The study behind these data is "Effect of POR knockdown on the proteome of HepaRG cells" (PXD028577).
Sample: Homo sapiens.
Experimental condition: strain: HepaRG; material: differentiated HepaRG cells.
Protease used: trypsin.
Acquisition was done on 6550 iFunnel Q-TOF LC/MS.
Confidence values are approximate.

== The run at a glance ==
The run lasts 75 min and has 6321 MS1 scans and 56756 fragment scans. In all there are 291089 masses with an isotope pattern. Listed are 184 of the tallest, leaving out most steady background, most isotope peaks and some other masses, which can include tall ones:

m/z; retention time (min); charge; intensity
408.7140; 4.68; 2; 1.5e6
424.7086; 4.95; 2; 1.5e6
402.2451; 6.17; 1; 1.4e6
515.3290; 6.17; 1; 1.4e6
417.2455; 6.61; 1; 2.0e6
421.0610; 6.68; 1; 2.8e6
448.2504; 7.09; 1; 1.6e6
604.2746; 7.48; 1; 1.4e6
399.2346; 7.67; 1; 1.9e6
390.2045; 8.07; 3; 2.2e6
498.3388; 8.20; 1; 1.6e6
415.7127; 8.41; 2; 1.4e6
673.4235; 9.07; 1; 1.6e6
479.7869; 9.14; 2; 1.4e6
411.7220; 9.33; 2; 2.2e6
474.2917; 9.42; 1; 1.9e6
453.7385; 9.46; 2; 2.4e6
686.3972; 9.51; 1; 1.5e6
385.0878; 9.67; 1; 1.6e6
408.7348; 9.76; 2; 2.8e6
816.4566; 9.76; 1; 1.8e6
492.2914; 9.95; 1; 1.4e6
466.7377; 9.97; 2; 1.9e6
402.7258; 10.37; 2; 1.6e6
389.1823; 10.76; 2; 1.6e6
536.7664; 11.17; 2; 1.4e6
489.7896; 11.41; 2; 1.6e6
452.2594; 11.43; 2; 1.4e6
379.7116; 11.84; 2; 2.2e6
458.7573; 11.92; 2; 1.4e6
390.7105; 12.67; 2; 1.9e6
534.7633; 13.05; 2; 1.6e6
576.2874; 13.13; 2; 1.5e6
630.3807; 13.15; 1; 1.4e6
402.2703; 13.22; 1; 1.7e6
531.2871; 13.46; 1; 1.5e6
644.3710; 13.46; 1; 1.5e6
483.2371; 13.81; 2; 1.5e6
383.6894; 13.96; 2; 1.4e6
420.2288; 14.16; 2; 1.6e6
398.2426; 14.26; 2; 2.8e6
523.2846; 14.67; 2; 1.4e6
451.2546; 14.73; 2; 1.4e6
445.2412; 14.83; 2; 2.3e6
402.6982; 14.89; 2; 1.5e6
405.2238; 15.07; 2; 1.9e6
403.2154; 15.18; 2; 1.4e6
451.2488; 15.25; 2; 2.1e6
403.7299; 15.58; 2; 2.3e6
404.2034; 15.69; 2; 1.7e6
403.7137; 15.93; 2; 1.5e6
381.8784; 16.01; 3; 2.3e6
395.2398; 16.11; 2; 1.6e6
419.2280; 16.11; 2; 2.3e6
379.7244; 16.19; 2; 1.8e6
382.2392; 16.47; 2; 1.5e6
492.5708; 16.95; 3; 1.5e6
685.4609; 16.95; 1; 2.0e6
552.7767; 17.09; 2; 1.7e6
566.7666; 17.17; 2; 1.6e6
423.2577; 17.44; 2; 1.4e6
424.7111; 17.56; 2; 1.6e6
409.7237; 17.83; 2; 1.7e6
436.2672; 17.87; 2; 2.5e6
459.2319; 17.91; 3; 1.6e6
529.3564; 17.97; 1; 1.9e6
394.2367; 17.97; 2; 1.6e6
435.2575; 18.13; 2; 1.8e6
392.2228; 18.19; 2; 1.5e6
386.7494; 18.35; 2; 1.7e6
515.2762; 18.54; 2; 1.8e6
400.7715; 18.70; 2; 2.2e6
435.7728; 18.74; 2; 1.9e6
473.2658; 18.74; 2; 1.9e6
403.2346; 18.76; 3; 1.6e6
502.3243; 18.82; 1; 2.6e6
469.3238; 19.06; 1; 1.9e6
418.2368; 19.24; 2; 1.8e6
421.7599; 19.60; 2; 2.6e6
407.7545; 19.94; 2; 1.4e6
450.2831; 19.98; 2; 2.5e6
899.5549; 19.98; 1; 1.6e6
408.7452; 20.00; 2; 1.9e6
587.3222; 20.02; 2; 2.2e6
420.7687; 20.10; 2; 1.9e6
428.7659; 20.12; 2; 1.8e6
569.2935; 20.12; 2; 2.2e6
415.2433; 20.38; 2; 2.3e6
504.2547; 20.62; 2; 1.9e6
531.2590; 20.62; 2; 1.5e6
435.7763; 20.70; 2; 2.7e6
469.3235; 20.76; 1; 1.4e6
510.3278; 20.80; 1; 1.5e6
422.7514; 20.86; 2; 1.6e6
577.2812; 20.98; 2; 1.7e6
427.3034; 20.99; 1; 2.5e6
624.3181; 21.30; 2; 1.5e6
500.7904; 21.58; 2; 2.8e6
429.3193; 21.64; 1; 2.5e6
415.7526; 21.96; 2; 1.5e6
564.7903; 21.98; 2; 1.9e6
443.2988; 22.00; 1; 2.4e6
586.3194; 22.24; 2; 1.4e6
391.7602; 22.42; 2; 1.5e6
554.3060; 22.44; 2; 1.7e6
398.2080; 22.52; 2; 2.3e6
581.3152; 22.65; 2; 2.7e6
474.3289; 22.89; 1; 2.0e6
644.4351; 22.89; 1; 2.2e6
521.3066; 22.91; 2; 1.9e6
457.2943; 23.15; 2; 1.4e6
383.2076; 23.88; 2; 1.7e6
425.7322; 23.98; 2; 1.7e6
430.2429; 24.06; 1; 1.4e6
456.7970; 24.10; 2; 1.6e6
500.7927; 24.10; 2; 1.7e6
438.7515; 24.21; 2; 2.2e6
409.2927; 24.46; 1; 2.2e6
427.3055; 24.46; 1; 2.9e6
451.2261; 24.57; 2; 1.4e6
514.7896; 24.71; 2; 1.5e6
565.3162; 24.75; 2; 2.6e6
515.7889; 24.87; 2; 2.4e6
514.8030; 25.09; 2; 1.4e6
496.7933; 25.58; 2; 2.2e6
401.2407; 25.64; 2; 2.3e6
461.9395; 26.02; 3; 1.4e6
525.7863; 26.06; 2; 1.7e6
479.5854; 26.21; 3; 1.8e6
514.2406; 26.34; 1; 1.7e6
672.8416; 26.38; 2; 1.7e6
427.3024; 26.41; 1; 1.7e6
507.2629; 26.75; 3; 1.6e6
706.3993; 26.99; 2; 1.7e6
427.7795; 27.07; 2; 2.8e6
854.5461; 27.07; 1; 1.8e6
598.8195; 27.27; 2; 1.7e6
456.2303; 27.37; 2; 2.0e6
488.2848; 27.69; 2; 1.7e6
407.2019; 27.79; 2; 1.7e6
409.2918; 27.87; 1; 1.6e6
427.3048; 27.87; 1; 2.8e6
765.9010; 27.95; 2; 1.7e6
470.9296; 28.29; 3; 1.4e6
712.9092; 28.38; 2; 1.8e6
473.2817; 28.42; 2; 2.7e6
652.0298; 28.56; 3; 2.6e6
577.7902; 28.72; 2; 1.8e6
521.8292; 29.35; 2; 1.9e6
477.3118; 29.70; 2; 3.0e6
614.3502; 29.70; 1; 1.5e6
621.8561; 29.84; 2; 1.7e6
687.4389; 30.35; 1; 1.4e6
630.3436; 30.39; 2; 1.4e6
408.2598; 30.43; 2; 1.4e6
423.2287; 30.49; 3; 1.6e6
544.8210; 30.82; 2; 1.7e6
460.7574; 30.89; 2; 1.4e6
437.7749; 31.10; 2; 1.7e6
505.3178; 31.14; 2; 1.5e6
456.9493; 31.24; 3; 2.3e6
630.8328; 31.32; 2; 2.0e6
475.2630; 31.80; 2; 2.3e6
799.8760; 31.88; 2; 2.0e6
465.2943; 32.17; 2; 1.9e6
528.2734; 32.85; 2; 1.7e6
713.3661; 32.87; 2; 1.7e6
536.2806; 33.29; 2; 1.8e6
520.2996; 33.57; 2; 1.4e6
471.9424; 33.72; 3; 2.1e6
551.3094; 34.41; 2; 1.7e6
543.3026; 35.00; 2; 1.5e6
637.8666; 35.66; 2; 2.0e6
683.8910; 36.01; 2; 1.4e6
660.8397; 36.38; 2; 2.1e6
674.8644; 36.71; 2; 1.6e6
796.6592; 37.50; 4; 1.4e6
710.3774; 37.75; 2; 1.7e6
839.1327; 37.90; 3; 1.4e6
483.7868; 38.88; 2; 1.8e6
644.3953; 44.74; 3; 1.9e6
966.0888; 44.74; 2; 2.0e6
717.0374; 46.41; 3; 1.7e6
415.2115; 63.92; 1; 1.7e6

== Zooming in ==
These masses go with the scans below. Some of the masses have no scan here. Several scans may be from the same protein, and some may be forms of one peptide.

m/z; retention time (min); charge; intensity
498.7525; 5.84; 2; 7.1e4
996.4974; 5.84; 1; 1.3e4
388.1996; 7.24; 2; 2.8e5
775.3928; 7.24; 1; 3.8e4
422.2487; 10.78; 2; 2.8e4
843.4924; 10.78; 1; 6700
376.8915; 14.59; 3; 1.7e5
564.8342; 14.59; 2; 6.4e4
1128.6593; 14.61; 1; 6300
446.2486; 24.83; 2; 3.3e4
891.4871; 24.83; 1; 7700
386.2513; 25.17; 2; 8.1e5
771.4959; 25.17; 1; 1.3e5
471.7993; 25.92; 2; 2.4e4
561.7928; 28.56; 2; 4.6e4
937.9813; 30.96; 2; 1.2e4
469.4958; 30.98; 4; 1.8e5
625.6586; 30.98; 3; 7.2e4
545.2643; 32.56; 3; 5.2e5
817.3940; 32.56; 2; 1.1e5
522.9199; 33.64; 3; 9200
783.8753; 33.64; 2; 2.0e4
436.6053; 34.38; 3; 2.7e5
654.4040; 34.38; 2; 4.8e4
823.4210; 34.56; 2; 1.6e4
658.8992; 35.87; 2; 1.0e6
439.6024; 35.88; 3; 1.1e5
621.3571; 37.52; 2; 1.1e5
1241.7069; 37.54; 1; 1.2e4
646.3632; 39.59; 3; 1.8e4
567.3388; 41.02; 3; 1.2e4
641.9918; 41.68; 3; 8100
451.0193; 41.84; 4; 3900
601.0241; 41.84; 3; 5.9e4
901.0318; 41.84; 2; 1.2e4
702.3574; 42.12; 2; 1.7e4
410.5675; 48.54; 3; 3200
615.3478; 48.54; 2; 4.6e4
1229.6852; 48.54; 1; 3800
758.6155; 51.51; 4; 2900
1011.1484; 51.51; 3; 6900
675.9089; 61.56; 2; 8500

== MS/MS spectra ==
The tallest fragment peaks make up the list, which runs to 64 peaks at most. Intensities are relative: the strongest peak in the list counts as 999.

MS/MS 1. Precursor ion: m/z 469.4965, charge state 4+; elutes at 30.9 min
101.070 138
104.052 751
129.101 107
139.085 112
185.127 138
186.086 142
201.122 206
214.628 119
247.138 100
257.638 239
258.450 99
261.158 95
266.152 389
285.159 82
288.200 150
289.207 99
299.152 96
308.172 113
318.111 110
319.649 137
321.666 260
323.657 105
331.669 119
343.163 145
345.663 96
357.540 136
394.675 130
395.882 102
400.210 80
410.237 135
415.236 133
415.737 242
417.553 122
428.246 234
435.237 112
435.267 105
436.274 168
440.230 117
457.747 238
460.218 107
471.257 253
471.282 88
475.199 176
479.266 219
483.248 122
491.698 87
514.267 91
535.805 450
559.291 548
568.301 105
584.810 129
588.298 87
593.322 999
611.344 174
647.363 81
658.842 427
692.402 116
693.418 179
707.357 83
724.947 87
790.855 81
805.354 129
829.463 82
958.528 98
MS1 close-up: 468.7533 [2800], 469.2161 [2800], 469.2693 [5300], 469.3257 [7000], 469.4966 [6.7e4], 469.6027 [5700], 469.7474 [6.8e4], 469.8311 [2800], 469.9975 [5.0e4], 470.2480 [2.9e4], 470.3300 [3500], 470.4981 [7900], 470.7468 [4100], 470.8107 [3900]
Annotated peaks: 288.200: y2; 435.267: y3; 692.402: y6; 829.463: y7; 415.236: y7++; 479.266: y8++; 535.805: y9++; 357.540: y9+++; 593.322: y10++; 395.882: y10+++; 658.842: y11++; 483.248: y12+++; 428.246: b4; 214.628: b4++; 559.291: b5; 345.663: b6++; 805.354: b7; 584.810: y10-NH3++; 410.237: b4-H2O; 394.675: b7-NH3++; 201.122: internal-SL; 261.158: internal-LF; 318.111: internal-GEM; 101.070: imm. Q; 104.052: imm. M
Leading candidate: LKGEMMDLQHGSLFLR (0.99)
Protein: L-lactate dehydrogenase A chain (LDHA, P00338)

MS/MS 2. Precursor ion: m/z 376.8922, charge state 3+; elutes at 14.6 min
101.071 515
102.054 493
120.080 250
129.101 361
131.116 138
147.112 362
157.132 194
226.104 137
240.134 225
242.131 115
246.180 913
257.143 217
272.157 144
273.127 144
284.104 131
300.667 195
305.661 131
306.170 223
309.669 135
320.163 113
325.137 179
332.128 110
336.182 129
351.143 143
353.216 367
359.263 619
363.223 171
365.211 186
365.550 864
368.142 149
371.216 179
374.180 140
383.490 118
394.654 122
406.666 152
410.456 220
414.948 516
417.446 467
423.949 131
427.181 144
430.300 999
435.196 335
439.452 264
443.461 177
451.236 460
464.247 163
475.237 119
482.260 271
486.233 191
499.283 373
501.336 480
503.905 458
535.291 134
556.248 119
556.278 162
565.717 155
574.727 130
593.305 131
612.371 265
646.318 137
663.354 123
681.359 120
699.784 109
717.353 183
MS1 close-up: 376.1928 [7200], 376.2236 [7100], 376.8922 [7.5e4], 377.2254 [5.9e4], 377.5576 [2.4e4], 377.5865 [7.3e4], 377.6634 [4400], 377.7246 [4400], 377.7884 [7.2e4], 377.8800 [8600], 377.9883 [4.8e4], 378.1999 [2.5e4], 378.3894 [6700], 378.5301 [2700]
Annotated peaks: 147.112: y1; 246.180: y2; 359.263: y3; 430.300: y4; 501.336: y5; 129.101: y1-H2O; 612.371: y6-NH3; 240.134: b2-H2O; 353.216: b3-H2O; 482.260: b4-H2O; 305.661: b5-H2O++; 681.359: b6-H2O; 102.054: a1; 371.216: parent-NH3+++; 499.283: internal-KLEQ; 101.071: imm. Q
Leading candidate: EKLEQAAIVK (0.99)
Protein: Peptidyl-prolyl cis-trans isomerase FKBP5 (FKBP5, Q13451)

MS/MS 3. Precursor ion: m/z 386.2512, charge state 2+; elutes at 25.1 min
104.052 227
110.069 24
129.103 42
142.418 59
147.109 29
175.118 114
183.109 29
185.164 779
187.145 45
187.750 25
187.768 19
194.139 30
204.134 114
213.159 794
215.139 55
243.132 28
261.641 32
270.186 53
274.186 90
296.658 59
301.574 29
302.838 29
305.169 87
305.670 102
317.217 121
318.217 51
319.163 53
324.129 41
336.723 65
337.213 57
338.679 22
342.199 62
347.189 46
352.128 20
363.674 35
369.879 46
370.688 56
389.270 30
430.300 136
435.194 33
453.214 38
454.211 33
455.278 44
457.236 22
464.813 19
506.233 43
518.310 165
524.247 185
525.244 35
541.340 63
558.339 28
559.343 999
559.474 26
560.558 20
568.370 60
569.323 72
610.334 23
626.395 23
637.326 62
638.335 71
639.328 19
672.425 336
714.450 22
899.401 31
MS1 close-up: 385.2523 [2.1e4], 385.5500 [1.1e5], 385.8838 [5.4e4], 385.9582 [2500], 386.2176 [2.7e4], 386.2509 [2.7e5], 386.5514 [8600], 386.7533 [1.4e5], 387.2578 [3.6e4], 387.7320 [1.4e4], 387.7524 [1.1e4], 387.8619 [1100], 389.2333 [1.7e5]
Annotated peaks: 204.134: y2; 317.217: y3; 430.300: y4; 559.343: y5; 672.425: y6; 336.723: y6++; 213.159: b2; 342.199: b3; 455.278: b4; 568.370: b5; 129.103: y1-H2O; 541.340: y5-H2O; 185.164: a2; 215.139: internal-LE-CO; 243.132: internal-LE
Leading candidate: VLEILGK (0.98)
Protein: Nicotinamide phosphoribosyltransferase (NAMPT, P43490)

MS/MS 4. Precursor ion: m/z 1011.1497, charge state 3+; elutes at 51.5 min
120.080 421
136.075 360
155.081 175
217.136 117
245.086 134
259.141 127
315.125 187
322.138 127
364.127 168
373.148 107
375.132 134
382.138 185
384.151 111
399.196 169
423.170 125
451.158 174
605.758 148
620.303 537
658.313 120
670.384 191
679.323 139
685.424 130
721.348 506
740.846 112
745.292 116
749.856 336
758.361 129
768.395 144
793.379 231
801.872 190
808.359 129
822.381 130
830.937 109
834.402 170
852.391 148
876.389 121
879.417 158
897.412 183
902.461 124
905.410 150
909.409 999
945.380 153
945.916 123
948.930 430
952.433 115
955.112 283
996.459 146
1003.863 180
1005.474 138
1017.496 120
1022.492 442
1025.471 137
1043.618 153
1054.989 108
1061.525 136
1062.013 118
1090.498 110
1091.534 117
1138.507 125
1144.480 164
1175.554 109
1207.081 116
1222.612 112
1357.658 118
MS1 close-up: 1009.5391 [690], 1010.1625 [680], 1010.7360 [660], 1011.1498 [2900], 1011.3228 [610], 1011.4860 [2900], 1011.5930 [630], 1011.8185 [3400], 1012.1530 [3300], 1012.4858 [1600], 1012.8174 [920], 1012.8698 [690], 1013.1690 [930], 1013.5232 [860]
Annotated peaks: 620.303: y6; 721.348: y7; 852.391: y8; 909.409: y9; 1022.492: y10; 1222.612: y12; 1357.658: b12; 679.323: b12++; 758.361: b14++; 905.410: b16++; 948.930: b17++; 1005.474: b18++; 1062.013: b19++; 793.379: y15-H2O++; 749.856: b14-NH3++; 996.459: b18-H2O++; 155.081: internal-PG; 322.138: internal-ASY; 120.080: imm. F; 136.075: imm. Y
Leading candidate: GVFHGIENFINEASYMSILGMTPGFGDK (0.90)
Protein: Glutamate dehydrogenase 1, mitochondrial (GLUD1, P00367)

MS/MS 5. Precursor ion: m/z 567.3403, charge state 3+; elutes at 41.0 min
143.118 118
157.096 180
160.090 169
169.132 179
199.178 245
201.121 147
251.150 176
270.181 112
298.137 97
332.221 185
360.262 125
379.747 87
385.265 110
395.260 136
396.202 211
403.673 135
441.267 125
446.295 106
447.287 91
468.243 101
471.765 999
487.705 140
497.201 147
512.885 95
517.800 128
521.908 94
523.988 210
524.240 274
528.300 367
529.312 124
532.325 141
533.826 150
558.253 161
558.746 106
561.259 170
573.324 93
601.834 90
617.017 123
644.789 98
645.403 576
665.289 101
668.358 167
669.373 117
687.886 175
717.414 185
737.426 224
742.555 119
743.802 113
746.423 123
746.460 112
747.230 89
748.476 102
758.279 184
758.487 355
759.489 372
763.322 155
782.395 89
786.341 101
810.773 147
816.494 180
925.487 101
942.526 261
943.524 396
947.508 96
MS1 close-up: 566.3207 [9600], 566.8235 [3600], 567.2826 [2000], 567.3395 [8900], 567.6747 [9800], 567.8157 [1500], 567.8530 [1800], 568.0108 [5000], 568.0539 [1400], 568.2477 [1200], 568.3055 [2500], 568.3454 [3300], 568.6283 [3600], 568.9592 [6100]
Annotated peaks: 717.414: y6; 942.526: y8; 471.765: y8++; 528.300: y9++; 251.150: b2; 532.325: b5; 645.403: b6; 758.487: b7; 379.747: b7++; 925.487: y8-NH3; 533.826: b10-H2O++; 668.358: internal-PQTLLD
Leading candidate: HLPLALLPQTLLDQK (0.30)
Protein: Sulfotransferase 1A1 (SULT1A1, P50225) (or a close relative), if the peptide is right

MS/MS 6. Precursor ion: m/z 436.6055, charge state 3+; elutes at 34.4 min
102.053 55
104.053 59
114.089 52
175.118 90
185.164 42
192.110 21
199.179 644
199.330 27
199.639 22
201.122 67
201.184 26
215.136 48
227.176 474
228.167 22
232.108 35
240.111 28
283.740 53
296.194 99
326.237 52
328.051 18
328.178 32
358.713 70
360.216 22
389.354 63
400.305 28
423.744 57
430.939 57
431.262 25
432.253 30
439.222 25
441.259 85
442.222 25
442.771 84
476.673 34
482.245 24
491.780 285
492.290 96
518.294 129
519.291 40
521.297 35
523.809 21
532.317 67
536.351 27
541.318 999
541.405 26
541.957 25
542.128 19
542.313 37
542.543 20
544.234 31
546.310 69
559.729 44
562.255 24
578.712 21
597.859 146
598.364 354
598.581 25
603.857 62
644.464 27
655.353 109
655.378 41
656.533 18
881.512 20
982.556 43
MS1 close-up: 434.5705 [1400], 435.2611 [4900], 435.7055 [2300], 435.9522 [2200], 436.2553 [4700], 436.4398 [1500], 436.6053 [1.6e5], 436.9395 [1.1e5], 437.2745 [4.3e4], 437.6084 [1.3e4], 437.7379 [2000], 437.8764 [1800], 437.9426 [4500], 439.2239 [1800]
Annotated peaks: 175.118: y1; 518.294: y4; 655.353: y5; 328.178: y5++; 881.512: y7; 441.259: y7++; 982.556: y8; 491.780: y8++; 541.318: y9++; 597.859: y10++; 227.176: b2; 326.237: b3; 432.253: y7-H2O++; 532.317: y9-H2O++; 199.179: a2; 430.939: parent-NH3+++; 201.122: internal-VT; 215.136: internal-TL
Leading candidate: ILVTLLHTLER (0.99)
Protein: Acetyl-CoA acetyltransferase, cytosolic (ACAT2, Q9BWD1)

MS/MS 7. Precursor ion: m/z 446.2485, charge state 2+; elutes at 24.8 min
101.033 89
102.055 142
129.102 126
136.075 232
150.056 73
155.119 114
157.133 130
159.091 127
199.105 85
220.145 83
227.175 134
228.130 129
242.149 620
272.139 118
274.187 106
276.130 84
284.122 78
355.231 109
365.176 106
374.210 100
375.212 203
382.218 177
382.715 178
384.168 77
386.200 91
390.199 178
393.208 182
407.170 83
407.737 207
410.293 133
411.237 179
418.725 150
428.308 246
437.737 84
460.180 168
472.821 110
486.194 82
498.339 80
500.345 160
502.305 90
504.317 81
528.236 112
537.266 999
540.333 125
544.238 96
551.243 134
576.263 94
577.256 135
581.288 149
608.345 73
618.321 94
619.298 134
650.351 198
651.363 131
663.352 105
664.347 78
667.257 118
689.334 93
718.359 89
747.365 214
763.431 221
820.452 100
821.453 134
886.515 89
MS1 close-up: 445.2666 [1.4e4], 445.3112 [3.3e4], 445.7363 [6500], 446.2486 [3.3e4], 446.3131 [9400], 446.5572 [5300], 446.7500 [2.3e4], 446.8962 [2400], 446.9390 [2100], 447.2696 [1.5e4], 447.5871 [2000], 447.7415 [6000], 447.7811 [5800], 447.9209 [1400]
Annotated peaks: 390.199: y4; 537.266: y5; 650.351: y6; 763.431: y7; 382.218: y7++; 820.452: y8; 242.149: b3; 355.231: b4; 502.305: b5; 129.102: y1-H2O; 437.737: parent-NH3++; 102.055: imm. E
Leading candidate: AGLLFGGEK (0.99)
Protein: Hexokinase HKDC1 (HKDC1, Q2TB90)

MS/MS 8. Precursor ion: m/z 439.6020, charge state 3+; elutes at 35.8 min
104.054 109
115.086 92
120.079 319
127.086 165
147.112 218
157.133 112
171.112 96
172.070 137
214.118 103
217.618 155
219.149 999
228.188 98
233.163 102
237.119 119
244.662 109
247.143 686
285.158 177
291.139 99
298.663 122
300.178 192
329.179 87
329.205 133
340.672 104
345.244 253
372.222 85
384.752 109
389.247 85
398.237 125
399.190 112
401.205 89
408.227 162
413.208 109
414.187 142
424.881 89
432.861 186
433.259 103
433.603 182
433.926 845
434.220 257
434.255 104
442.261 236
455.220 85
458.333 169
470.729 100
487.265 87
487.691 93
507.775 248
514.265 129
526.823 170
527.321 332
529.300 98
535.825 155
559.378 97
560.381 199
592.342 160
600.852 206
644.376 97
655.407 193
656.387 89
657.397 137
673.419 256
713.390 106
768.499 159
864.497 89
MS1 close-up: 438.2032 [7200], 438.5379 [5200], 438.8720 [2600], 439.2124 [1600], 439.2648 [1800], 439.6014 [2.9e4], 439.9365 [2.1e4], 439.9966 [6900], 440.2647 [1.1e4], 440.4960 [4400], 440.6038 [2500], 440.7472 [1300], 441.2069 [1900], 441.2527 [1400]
Annotated peaks: 147.112: y1; 345.244: y3; 458.333: y4; 559.378: y5; 673.419: y6; 535.825: y10++; 247.143: b2; 644.376: b6; 655.407: y6-H2O; 656.387: y6-NH3; 768.499: y7-H2O; 384.752: y7-H2O++; 442.261: y8-NH3++; 526.823: y10-H2O++; 527.321: y10-NH3++; 600.852: y11-NH3++; 514.265: b5-NH3; 219.149: a2; 433.603: parent-H2O+++; 433.926: parent-NH3+++; 171.112: internal-IG; 172.070: internal-GN; 329.179: internal-LNT; 398.237: internal-IGNL; 120.079: imm. F
Leading candidate: VFIGNLNTLVVK (0.99)
Protein: Heterogeneous nuclear ribonucleoproteins C1/C2 (HNRNPC, P07910) (or a close relative)

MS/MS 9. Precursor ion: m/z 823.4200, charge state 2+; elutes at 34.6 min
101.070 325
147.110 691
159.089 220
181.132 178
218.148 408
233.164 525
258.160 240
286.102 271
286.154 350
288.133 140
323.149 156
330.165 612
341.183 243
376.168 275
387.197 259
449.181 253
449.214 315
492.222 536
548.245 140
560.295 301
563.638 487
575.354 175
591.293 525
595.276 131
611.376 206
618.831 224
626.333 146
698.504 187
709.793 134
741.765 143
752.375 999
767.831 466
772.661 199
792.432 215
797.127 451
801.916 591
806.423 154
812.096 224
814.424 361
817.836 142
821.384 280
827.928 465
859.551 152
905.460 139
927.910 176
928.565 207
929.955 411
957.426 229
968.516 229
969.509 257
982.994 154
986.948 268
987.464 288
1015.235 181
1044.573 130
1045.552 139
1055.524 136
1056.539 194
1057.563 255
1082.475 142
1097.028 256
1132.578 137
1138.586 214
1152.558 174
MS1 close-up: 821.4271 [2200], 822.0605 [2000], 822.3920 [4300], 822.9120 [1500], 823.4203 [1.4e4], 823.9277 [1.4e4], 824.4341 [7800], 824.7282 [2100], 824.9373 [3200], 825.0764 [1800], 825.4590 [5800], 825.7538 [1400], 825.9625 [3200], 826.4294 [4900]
Annotated peaks: 147.110: y1; 218.148: y2; 968.516: y9; 752.375: y13++; 492.222: b3; 591.293: b4; 905.460: b7; 814.424: parent-H2O++; 449.214: internal-WYV; 159.089: imm. W
Leading candidate: [Carbamyl]-VWYVSNIDGTHIAK (0.85)
Protein: Glucose-6-phosphate isomerase (GPI, P06744)

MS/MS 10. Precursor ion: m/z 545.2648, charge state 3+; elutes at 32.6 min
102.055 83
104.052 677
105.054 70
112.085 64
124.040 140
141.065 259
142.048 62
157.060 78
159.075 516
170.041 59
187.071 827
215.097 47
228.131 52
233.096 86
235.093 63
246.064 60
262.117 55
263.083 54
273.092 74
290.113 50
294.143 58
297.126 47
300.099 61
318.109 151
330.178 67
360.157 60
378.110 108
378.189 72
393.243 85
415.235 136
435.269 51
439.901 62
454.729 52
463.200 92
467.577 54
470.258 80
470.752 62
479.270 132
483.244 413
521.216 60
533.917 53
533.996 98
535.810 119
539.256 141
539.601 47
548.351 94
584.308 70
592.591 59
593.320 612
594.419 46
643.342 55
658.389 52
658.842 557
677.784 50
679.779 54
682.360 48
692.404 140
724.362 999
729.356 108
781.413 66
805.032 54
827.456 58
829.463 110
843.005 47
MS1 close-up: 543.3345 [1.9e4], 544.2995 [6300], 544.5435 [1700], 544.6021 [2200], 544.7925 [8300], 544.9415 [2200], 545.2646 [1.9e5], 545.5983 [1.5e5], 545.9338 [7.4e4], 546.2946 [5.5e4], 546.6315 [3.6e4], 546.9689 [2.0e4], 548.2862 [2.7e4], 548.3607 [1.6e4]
Relative to scan 1, the neutral mass is about 241.18 Da lighter. The peaks in common include scan 1's y6, y7, y7++, y8++, y9++, y10++, y11++ and y12+++. Shifted by that mass: scan 1's b5 to 318.109 (b3 here).
Annotated peaks: 435.269: y3; 548.351: y4; 692.404: y6; 829.463: y7; 415.235: y7++; 479.270: y8++; 535.810: y9++; 593.320: y10++; 658.842: y11++; 724.362: y12++; 483.244: y12+++; 187.071: b2; 318.109: b3; 470.258: y8-H2O++; 470.752: y8-NH3++; 584.308: y10-H2O++; 300.099: b3-H2O; 159.075: a2; 290.113: a3; 539.256: parent-H2O+++; 360.157: internal-MDL; 102.055: imm. E; 104.052: imm. M; 105.054: imm. M M+1
Leading candidate: GEMMDLQHGSLFLR (0.99)
Protein: L-lactate dehydrogenase A chain (LDHA, P00338)

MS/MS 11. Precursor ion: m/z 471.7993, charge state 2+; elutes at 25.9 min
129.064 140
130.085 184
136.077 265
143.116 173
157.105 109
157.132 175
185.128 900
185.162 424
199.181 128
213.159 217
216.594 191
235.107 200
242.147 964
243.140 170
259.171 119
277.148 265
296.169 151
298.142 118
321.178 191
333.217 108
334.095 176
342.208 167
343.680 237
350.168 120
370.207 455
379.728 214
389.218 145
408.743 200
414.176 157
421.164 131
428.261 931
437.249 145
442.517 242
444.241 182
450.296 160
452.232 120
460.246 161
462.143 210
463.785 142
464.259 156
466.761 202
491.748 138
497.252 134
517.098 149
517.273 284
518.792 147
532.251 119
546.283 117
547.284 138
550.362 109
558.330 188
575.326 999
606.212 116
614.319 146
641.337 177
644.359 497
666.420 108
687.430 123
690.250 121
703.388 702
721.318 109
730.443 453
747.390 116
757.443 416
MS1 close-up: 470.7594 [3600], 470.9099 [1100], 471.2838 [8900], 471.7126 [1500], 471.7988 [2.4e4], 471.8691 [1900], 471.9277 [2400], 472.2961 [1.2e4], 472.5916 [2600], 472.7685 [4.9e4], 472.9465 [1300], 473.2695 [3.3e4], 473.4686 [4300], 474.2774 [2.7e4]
Annotated peaks: no ion series assigned
Leading candidate: no confident match

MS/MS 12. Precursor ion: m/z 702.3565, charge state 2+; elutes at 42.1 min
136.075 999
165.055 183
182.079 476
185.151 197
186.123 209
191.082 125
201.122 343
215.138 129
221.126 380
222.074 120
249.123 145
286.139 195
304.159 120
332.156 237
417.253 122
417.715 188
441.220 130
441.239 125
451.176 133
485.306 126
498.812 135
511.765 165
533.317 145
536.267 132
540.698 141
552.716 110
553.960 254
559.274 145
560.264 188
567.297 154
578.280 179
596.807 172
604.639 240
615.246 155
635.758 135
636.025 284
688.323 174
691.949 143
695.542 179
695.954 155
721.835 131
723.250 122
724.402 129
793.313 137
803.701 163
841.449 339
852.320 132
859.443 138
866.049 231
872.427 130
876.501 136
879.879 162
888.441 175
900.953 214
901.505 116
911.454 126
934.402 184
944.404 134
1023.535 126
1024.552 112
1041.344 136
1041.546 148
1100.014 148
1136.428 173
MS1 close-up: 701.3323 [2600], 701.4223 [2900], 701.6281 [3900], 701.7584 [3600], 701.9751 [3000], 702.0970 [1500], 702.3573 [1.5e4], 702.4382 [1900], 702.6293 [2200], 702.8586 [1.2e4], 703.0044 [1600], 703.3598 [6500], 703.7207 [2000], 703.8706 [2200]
Annotated peaks: 182.079: y1; 559.274: y4; 688.323: y5; 872.427: y7; 201.122: b2; 1041.546: b10-H2O; 136.075: imm. Y
Leading candidate: SIPAYLAETLYY (0.65)
Protein: Annexin A5 (ANXA5, P08758), if the peptide is right

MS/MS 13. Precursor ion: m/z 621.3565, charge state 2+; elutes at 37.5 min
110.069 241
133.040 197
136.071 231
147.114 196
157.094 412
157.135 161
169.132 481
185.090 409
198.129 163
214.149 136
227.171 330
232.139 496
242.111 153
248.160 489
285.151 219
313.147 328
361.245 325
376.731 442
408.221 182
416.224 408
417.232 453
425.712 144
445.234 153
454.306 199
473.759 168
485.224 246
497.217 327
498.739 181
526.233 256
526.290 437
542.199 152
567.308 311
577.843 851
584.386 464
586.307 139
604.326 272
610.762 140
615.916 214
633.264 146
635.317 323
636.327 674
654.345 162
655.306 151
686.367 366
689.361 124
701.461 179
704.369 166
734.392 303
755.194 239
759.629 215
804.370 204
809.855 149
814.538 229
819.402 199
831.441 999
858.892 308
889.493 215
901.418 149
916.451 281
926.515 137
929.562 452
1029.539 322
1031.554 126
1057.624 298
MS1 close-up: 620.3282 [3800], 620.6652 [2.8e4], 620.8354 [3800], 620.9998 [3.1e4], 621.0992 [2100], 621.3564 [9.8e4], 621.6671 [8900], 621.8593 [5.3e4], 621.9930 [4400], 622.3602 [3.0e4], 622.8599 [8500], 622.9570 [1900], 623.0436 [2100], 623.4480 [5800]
Annotated peaks: 147.114: y1; 248.160: y2; 361.245: y3; 701.461: y6; 814.538: y7; 929.562: y8; 1057.624: y10; 577.843: y11++; 185.090: b2; 242.111: b3; 313.147: b4; 654.345: b7; 636.327: b7-H2O
Leading candidate: SPGADLLQVLTK (0.99)
Protein: Triokinase/FMN cyclase (TKFC, Q3LXA3)

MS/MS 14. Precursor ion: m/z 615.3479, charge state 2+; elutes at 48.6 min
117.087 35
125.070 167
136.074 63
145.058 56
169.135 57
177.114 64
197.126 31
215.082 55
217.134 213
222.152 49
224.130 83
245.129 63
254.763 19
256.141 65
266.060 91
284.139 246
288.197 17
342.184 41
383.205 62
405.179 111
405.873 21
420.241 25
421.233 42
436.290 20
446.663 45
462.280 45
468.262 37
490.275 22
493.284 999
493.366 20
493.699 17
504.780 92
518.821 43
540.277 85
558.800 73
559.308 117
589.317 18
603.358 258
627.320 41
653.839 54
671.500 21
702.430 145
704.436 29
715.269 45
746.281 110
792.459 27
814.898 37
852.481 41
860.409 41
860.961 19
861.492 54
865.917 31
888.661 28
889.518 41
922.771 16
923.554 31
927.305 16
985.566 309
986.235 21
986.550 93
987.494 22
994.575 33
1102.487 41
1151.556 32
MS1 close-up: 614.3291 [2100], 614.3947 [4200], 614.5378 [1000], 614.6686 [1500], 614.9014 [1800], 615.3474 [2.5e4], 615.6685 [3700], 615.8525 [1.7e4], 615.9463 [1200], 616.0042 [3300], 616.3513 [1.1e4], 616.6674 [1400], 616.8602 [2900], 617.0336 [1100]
Annotated peaks: 288.197: y2; 490.275: y4; 603.358: y5; 702.430: y6; 985.566: y8; 493.284: y8++; 558.800: y9++; 245.129: b2; 342.184: b3; 627.320: b5; 217.134: a2; 256.141: internal-PW-CO; 284.139: internal-PW; 383.205: internal-PWV
Leading candidate: LMPWVLAMIR (0.99)
Protein: Glutathione S-transferase theta-1 (GSTT1, P30711)

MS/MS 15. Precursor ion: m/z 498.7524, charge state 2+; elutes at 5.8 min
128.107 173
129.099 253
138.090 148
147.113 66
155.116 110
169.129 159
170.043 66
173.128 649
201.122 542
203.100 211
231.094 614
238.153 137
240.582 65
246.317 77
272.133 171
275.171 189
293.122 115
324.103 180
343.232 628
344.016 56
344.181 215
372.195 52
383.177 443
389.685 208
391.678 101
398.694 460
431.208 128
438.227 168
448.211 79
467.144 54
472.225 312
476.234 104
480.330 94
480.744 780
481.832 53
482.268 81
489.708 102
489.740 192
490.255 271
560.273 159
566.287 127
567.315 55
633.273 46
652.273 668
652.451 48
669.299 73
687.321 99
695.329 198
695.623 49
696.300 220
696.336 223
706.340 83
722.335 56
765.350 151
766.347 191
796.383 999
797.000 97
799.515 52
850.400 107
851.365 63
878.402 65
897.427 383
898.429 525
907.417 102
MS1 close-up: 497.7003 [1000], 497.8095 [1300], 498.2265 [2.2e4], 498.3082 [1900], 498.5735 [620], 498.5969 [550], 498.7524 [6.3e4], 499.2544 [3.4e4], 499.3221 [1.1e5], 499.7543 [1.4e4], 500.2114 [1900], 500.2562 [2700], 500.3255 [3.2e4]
Annotated peaks: 147.113: y1; 275.171: y2; 438.227: y3; 566.287: y4; 695.329: y5; 796.383: y6; 398.694: y6++; 897.427: y7; 201.122: b2; 431.208: b4; 722.335: b6; 850.400: b7; 389.685: y6-H2O++; 173.128: a2; 489.740: parent-H2O++
Leading candidate: VTTEQYQK (0.99)
Protein: MICOS complex subunit MIC19 (CHCHD3, Q9NX63)

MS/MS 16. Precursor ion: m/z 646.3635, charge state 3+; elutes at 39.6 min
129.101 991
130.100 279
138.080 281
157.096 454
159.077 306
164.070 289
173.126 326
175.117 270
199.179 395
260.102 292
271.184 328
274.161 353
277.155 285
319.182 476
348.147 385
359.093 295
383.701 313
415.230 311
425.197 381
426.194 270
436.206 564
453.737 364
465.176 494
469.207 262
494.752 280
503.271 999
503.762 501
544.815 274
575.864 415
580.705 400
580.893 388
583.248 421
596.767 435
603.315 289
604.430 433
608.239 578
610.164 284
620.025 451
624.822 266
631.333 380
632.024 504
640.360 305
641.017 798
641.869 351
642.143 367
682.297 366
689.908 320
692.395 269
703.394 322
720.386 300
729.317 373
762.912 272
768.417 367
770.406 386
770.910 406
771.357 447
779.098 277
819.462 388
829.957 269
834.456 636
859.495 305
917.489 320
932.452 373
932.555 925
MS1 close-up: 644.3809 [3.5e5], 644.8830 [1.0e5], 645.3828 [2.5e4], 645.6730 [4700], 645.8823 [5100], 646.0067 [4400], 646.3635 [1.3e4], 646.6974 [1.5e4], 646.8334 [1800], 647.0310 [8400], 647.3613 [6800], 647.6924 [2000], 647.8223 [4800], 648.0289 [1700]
Annotated peaks: 175.117: y1; 819.462: y7; 932.555: y8; 641.869: y11++; 770.406: y13++; 834.456: y14++; 157.096: b1; 453.737: b7++; 503.271: b8++; 603.315: b10++; 703.394: b12++; 319.182: b5-H2O++; 494.752: b8-NH3++; 768.417: b13-NH3++; 129.101: a1; 640.360: parent-H2O+++; 770.910: y13++ M+1
Leading candidate: [Carbamyl]-IIKPC[Carbamidomethyl]NHVLSLSFPIR (0.85)
Protein: Glutamate dehydrogenase 1, mitochondrial (GLUD1, P00367) (or a close relative)

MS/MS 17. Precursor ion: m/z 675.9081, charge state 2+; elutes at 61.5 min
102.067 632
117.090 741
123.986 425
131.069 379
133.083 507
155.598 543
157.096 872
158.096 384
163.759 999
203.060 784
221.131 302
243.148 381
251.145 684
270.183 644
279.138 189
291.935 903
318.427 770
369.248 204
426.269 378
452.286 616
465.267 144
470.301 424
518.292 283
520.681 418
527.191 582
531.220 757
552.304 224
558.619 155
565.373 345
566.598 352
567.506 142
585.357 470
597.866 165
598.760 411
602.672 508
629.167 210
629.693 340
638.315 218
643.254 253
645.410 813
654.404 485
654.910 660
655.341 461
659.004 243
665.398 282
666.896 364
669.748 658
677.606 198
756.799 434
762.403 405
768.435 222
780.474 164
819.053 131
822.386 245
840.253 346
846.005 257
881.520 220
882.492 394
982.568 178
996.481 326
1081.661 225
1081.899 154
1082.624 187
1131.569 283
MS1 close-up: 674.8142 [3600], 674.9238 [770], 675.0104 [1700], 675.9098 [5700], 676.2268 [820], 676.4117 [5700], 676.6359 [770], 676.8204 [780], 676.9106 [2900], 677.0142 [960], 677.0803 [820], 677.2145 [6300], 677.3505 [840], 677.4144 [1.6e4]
Relative to scan 6, this peptide measures about 43.01 Da heavier. Shared peaks include that scan's y4, y5, y7, y8 and y10++. Moved by the same mass: scan 6's b2 to 270.183, b3 to 369.248.
Annotated peaks: 518.292: y4; 655.341: y5; 768.435: y6; 881.520: y7; 982.568: y8; 597.866: y10++; 157.096: b1; 270.183: b2; 369.248: b3; 470.301: b4; 638.315: y5-NH3; 452.286: b4-H2O; 565.373: b5-H2O; 666.896: parent-H2O++
Leading candidate: [Carbamyl]-ILVTLLHTLER (0.90)
Protein: Acetyl-CoA acetyltransferase, cytosolic (ACAT2, Q9BWD1)

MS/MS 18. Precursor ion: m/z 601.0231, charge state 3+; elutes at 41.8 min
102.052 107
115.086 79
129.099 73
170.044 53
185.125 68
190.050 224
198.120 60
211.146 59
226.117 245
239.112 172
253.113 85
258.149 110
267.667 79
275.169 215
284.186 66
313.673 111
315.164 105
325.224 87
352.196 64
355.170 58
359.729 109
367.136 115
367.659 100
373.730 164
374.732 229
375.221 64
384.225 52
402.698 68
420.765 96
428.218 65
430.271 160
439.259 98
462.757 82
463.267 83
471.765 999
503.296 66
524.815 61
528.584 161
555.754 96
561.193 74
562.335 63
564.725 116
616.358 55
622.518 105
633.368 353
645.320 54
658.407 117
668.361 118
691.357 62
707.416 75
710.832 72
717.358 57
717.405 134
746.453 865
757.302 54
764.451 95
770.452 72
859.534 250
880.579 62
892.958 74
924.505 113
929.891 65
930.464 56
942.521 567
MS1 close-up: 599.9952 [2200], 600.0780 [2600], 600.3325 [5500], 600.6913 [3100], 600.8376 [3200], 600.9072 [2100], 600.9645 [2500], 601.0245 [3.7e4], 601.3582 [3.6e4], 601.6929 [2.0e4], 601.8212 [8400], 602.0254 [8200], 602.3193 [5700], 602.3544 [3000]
Annotated peaks: 275.169: y2; 616.358: y5; 717.405: y6; 942.521: y8; 471.765: y8++; 239.112: b2; 352.196: b3; 562.335: b5; 633.368: b6; 746.453: b7; 373.730: b7++; 859.534: b8; 430.271: b8++; 924.505: y8-H2O; 462.757: y8-H2O++; 226.117: internal-PQ; 668.361: internal-PQTLLD
Leading candidate: THLPLALLPQTLLDQK (0.99)
Protein: Sulfotransferase 1A1 (SULT1A1, P50225) (or a close relative)

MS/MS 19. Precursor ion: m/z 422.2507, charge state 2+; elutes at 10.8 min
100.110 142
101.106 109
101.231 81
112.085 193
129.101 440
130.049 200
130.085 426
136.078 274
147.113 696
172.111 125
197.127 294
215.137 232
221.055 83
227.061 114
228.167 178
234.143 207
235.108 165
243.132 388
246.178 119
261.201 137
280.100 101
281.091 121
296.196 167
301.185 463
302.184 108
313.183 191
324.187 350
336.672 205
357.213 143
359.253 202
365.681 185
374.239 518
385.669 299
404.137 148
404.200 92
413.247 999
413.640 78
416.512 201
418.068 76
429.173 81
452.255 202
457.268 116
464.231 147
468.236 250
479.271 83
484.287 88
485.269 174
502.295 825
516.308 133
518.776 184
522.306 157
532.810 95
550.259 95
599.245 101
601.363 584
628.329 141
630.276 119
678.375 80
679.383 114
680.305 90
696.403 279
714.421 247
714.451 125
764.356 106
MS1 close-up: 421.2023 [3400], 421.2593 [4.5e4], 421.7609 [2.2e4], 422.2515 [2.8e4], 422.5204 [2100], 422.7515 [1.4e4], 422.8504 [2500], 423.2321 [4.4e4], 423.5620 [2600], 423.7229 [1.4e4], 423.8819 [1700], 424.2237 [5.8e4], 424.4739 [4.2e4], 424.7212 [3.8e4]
Annotated peaks: 147.113: y1; 246.178: y2; 374.239: y3; 502.295: y4; 601.363: y5; 301.185: y5++; 714.451: y6; 243.132: b2; 129.101: y1-H2O; 130.085: y1-NH3; 228.167: y2-H2O; 357.213: y3-NH3; 484.287: y4-H2O; 485.269: y4-NH3; 324.187: b3-H2O; 452.255: b4-H2O; 679.383: b6-H2O; 215.137: a2; 413.247: parent-H2O++; 101.106: imm. K
Leading candidate: EIVQQVK (0.99)
Protein: Insulin-like growth factor 2 mRNA-binding protein 2 (IGF2BP2, Q9Y6M1)

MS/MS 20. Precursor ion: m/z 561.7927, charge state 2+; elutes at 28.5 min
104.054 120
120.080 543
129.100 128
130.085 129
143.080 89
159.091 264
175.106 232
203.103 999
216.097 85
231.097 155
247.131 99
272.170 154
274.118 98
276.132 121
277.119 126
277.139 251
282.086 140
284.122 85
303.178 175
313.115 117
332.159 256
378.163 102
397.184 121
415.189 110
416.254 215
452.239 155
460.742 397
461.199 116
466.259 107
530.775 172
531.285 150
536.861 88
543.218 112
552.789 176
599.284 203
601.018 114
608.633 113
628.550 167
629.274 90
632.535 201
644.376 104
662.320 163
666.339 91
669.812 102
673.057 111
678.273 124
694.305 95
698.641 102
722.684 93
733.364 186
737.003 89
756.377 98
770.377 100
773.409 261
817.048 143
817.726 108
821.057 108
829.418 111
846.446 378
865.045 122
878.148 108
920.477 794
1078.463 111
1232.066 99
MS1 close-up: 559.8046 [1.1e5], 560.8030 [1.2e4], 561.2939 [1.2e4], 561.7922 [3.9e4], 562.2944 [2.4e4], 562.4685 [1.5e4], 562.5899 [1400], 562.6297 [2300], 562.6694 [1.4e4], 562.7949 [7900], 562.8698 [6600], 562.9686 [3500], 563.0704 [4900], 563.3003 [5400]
Annotated peaks: 303.178: y2; 416.254: y3; 644.376: y5; 773.409: y6; 920.477: y7; 460.742: y7++; 203.103: b2; 756.377: y6-NH3; 452.239: y7-NH3++; 332.159: b3-H2O; 461.199: b4-H2O; 175.106: a2; 552.789: parent-H2O++; 378.163: internal-TFE; 120.080: imm. F
Leading candidate: TTFEDLIQR (0.98)
Protein: Protein transport protein Sec31A (SEC31A, O94979)

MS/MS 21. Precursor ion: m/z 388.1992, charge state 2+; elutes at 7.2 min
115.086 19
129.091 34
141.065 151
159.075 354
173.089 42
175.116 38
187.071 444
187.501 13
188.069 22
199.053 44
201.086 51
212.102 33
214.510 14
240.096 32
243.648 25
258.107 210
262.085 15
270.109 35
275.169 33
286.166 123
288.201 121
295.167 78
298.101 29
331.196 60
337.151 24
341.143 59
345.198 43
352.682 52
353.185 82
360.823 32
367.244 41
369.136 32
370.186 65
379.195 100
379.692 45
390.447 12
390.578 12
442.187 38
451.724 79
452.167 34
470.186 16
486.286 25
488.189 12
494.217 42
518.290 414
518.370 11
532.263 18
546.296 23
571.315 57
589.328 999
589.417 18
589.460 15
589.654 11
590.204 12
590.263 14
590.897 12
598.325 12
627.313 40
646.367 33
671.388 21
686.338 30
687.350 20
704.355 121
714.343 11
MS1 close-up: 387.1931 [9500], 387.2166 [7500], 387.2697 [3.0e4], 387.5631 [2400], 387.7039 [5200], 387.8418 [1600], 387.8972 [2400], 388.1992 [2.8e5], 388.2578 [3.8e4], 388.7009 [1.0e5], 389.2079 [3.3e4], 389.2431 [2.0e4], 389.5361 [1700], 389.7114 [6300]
Annotated peaks: 175.116: y1; 288.201: y2; 518.290: y4; 589.328: y5; 295.167: y5++; 704.355: y6; 352.682: y6++; 187.071: b2; 258.107: b3; 488.189: b5; 571.315: y5-H2O; 286.166: y5-H2O++; 686.338: y6-H2O; 240.096: b3-H2O; 369.136: b4-H2O; 470.186: b5-H2O; 159.075: a2; 379.195: parent-H2O++; 379.692: parent-NH3++; 201.086: internal-AE
Leading candidate: ADAETLR (0.95)
Protein: Annexin A5 (ANXA5, P08758)

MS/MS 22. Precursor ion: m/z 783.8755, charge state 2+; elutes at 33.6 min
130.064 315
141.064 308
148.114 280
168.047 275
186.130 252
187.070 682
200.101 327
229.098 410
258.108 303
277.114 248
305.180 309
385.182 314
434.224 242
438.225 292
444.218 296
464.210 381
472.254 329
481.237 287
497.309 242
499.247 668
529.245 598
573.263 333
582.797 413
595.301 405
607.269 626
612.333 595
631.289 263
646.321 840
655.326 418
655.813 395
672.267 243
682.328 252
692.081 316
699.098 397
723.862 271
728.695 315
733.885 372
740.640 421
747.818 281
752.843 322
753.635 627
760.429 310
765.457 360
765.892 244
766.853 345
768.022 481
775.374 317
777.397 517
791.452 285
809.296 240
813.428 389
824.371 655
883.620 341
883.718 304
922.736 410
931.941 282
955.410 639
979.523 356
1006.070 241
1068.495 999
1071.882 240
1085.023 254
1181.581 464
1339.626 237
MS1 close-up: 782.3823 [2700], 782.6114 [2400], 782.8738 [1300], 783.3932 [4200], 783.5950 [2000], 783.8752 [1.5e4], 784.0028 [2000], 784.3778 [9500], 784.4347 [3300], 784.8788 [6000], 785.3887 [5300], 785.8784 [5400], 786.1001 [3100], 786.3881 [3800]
Annotated peaks: 305.180: y3; 434.224: y4; 824.371: y7; 955.410: y8; 1068.495: y9; 1181.581: y10; 655.326: y11++; 187.070: b2; 258.108: b3; 499.247: b5; 612.333: b6; 646.321: y11-H2O++; 682.328: y12-NH3++; 481.237: b5-H2O; 595.301: b6-NH3; 775.374: parent-NH3++; 472.254: internal-LLMN
Leading candidate: GEAQLLMNEFESAK (0.99)
Protein: Peptidyl-prolyl cis-trans isomerase FKBP5 (FKBP5, Q13451)

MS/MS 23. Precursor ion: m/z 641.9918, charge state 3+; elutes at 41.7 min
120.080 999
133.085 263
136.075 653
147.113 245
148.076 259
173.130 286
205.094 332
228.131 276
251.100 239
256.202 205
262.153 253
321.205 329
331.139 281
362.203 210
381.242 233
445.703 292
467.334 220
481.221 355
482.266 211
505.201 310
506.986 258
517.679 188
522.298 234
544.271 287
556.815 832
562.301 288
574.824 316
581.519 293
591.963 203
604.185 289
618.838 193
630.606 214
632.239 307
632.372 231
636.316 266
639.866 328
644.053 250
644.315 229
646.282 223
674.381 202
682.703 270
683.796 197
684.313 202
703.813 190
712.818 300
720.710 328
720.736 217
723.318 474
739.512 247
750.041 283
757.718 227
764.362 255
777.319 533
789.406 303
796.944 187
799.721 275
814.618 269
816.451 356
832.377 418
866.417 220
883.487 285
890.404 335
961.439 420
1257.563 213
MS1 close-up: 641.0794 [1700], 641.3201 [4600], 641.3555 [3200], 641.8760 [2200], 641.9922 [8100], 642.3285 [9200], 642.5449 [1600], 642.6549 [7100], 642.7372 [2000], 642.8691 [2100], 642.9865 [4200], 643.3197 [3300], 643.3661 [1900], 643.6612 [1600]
Annotated peaks: 147.113: y1; 816.451: y9; 482.266: y10++; 777.319: b6; 890.404: b7; 961.439: b8; 636.316: parent-NH3+++; 120.080: imm. F
Leading candidate: M[Oxidation]WSIENIAFGSGGGLLQK (0.85)
Protein: Nicotinamide phosphoribosyltransferase (NAMPT, P43490)

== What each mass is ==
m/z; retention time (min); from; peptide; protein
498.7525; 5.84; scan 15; VTTEQYQK; CHCHD3
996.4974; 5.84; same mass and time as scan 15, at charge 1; VTTEQYQK; CHCHD3
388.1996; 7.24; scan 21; ADAETLR; ANXA5
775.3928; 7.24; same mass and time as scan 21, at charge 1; ADAETLR; ANXA5
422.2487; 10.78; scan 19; EIVQQVK; IGF2BP2
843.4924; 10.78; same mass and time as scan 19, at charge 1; EIVQQVK; IGF2BP2
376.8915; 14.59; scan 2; EKLEQAAIVK; FKBP5
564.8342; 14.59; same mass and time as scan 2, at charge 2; EKLEQAAIVK; FKBP5
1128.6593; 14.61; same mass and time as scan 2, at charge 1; EKLEQAAIVK; FKBP5
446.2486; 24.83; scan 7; AGLLFGGEK; HKDC1
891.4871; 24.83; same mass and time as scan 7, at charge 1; AGLLFGGEK; HKDC1
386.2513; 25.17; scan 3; VLEILGK; NAMPT
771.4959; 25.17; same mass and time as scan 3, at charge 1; VLEILGK; NAMPT
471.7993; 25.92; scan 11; no label; -
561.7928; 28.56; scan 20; TTFEDLIQR; SEC31A
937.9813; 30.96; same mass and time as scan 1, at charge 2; LKGEMMDLQHGSLFLR; LDHA
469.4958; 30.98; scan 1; LKGEMMDLQHGSLFLR; LDHA
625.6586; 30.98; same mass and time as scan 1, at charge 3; LKGEMMDLQHGSLFLR; LDHA
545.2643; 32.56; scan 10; GEMMDLQHGSLFLR; LDHA
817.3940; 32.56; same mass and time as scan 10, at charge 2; GEMMDLQHGSLFLR; LDHA
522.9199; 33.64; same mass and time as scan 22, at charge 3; GEAQLLMNEFESAK; FKBP5
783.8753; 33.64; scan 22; GEAQLLMNEFESAK; FKBP5
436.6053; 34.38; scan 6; ILVTLLHTLER; ACAT2
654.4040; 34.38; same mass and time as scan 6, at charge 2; ILVTLLHTLER; ACAT2
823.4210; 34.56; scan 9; [Carbamyl]-VWYVSNIDGTHIAK; GPI
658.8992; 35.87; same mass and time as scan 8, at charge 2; VFIGNLNTLVVK; HNRNPC (or a close relative)
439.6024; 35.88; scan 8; VFIGNLNTLVVK; HNRNPC (or a close relative)
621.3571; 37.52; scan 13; SPGADLLQVLTK; TKFC
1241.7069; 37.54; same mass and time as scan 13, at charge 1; SPGADLLQVLTK; TKFC
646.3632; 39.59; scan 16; [Carbamyl]-IIKPC[Carbamidomethyl]NHVLSLSFPIR; GLUD1 (or a close relative)
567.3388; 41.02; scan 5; HLPLALLPQTLLDQK (only a guess); SULT1A1 (or a close relative), if the peptide is right
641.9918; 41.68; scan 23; M[Oxidation]WSIENIAFGSGGGLLQK; NAMPT
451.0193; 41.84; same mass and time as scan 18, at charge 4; THLPLALLPQTLLDQK; SULT1A1 (or a close relative)
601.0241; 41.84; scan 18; THLPLALLPQTLLDQK; SULT1A1 (or a close relative)
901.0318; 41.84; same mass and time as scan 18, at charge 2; THLPLALLPQTLLDQK; SULT1A1 (or a close relative)
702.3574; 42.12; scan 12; SIPAYLAETLYY (uncertain); ANXA5, if the peptide is right
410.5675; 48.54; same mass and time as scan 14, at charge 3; LMPWVLAMIR; GSTT1
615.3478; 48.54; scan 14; LMPWVLAMIR; GSTT1
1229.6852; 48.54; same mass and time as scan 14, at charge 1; LMPWVLAMIR; GSTT1
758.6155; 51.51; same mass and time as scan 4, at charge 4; GVFHGIENFINEASYMSILGMTPGFGDK; GLUD1
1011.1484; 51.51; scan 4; GVFHGIENFINEASYMSILGMTPGFGDK; GLUD1
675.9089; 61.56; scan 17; [Carbamyl]-ILVTLLHTLER; ACAT2

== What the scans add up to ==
- Scans 1 and 10: 2 peptides of L-lactate dehydrogenase A chain (LDHA, P00338). These scans cover residues 58-73 of its 332 residues.
- Scans 2 and 22: 2 peptides of Peptidyl-prolyl cis-trans isomerase FKBP5 (FKBP5, Q13451). These scans cover residues 263-272 and 358-371 of its 457 residues.
- Scans 3 and 23: 2 peptides of Nicotinamide phosphoribosyltransferase (NAMPT, P43490). These scans cover residues 324-330 and 372-389 of its 491 residues.
- Scans 4 and 16: 2 peptides of Glutamate dehydrogenase 1, mitochondrial (GLUD1, P00367). These scans cover residues 108-123 and 275-302 of its 558 residues. 1 of the peptides could also come from a close relative.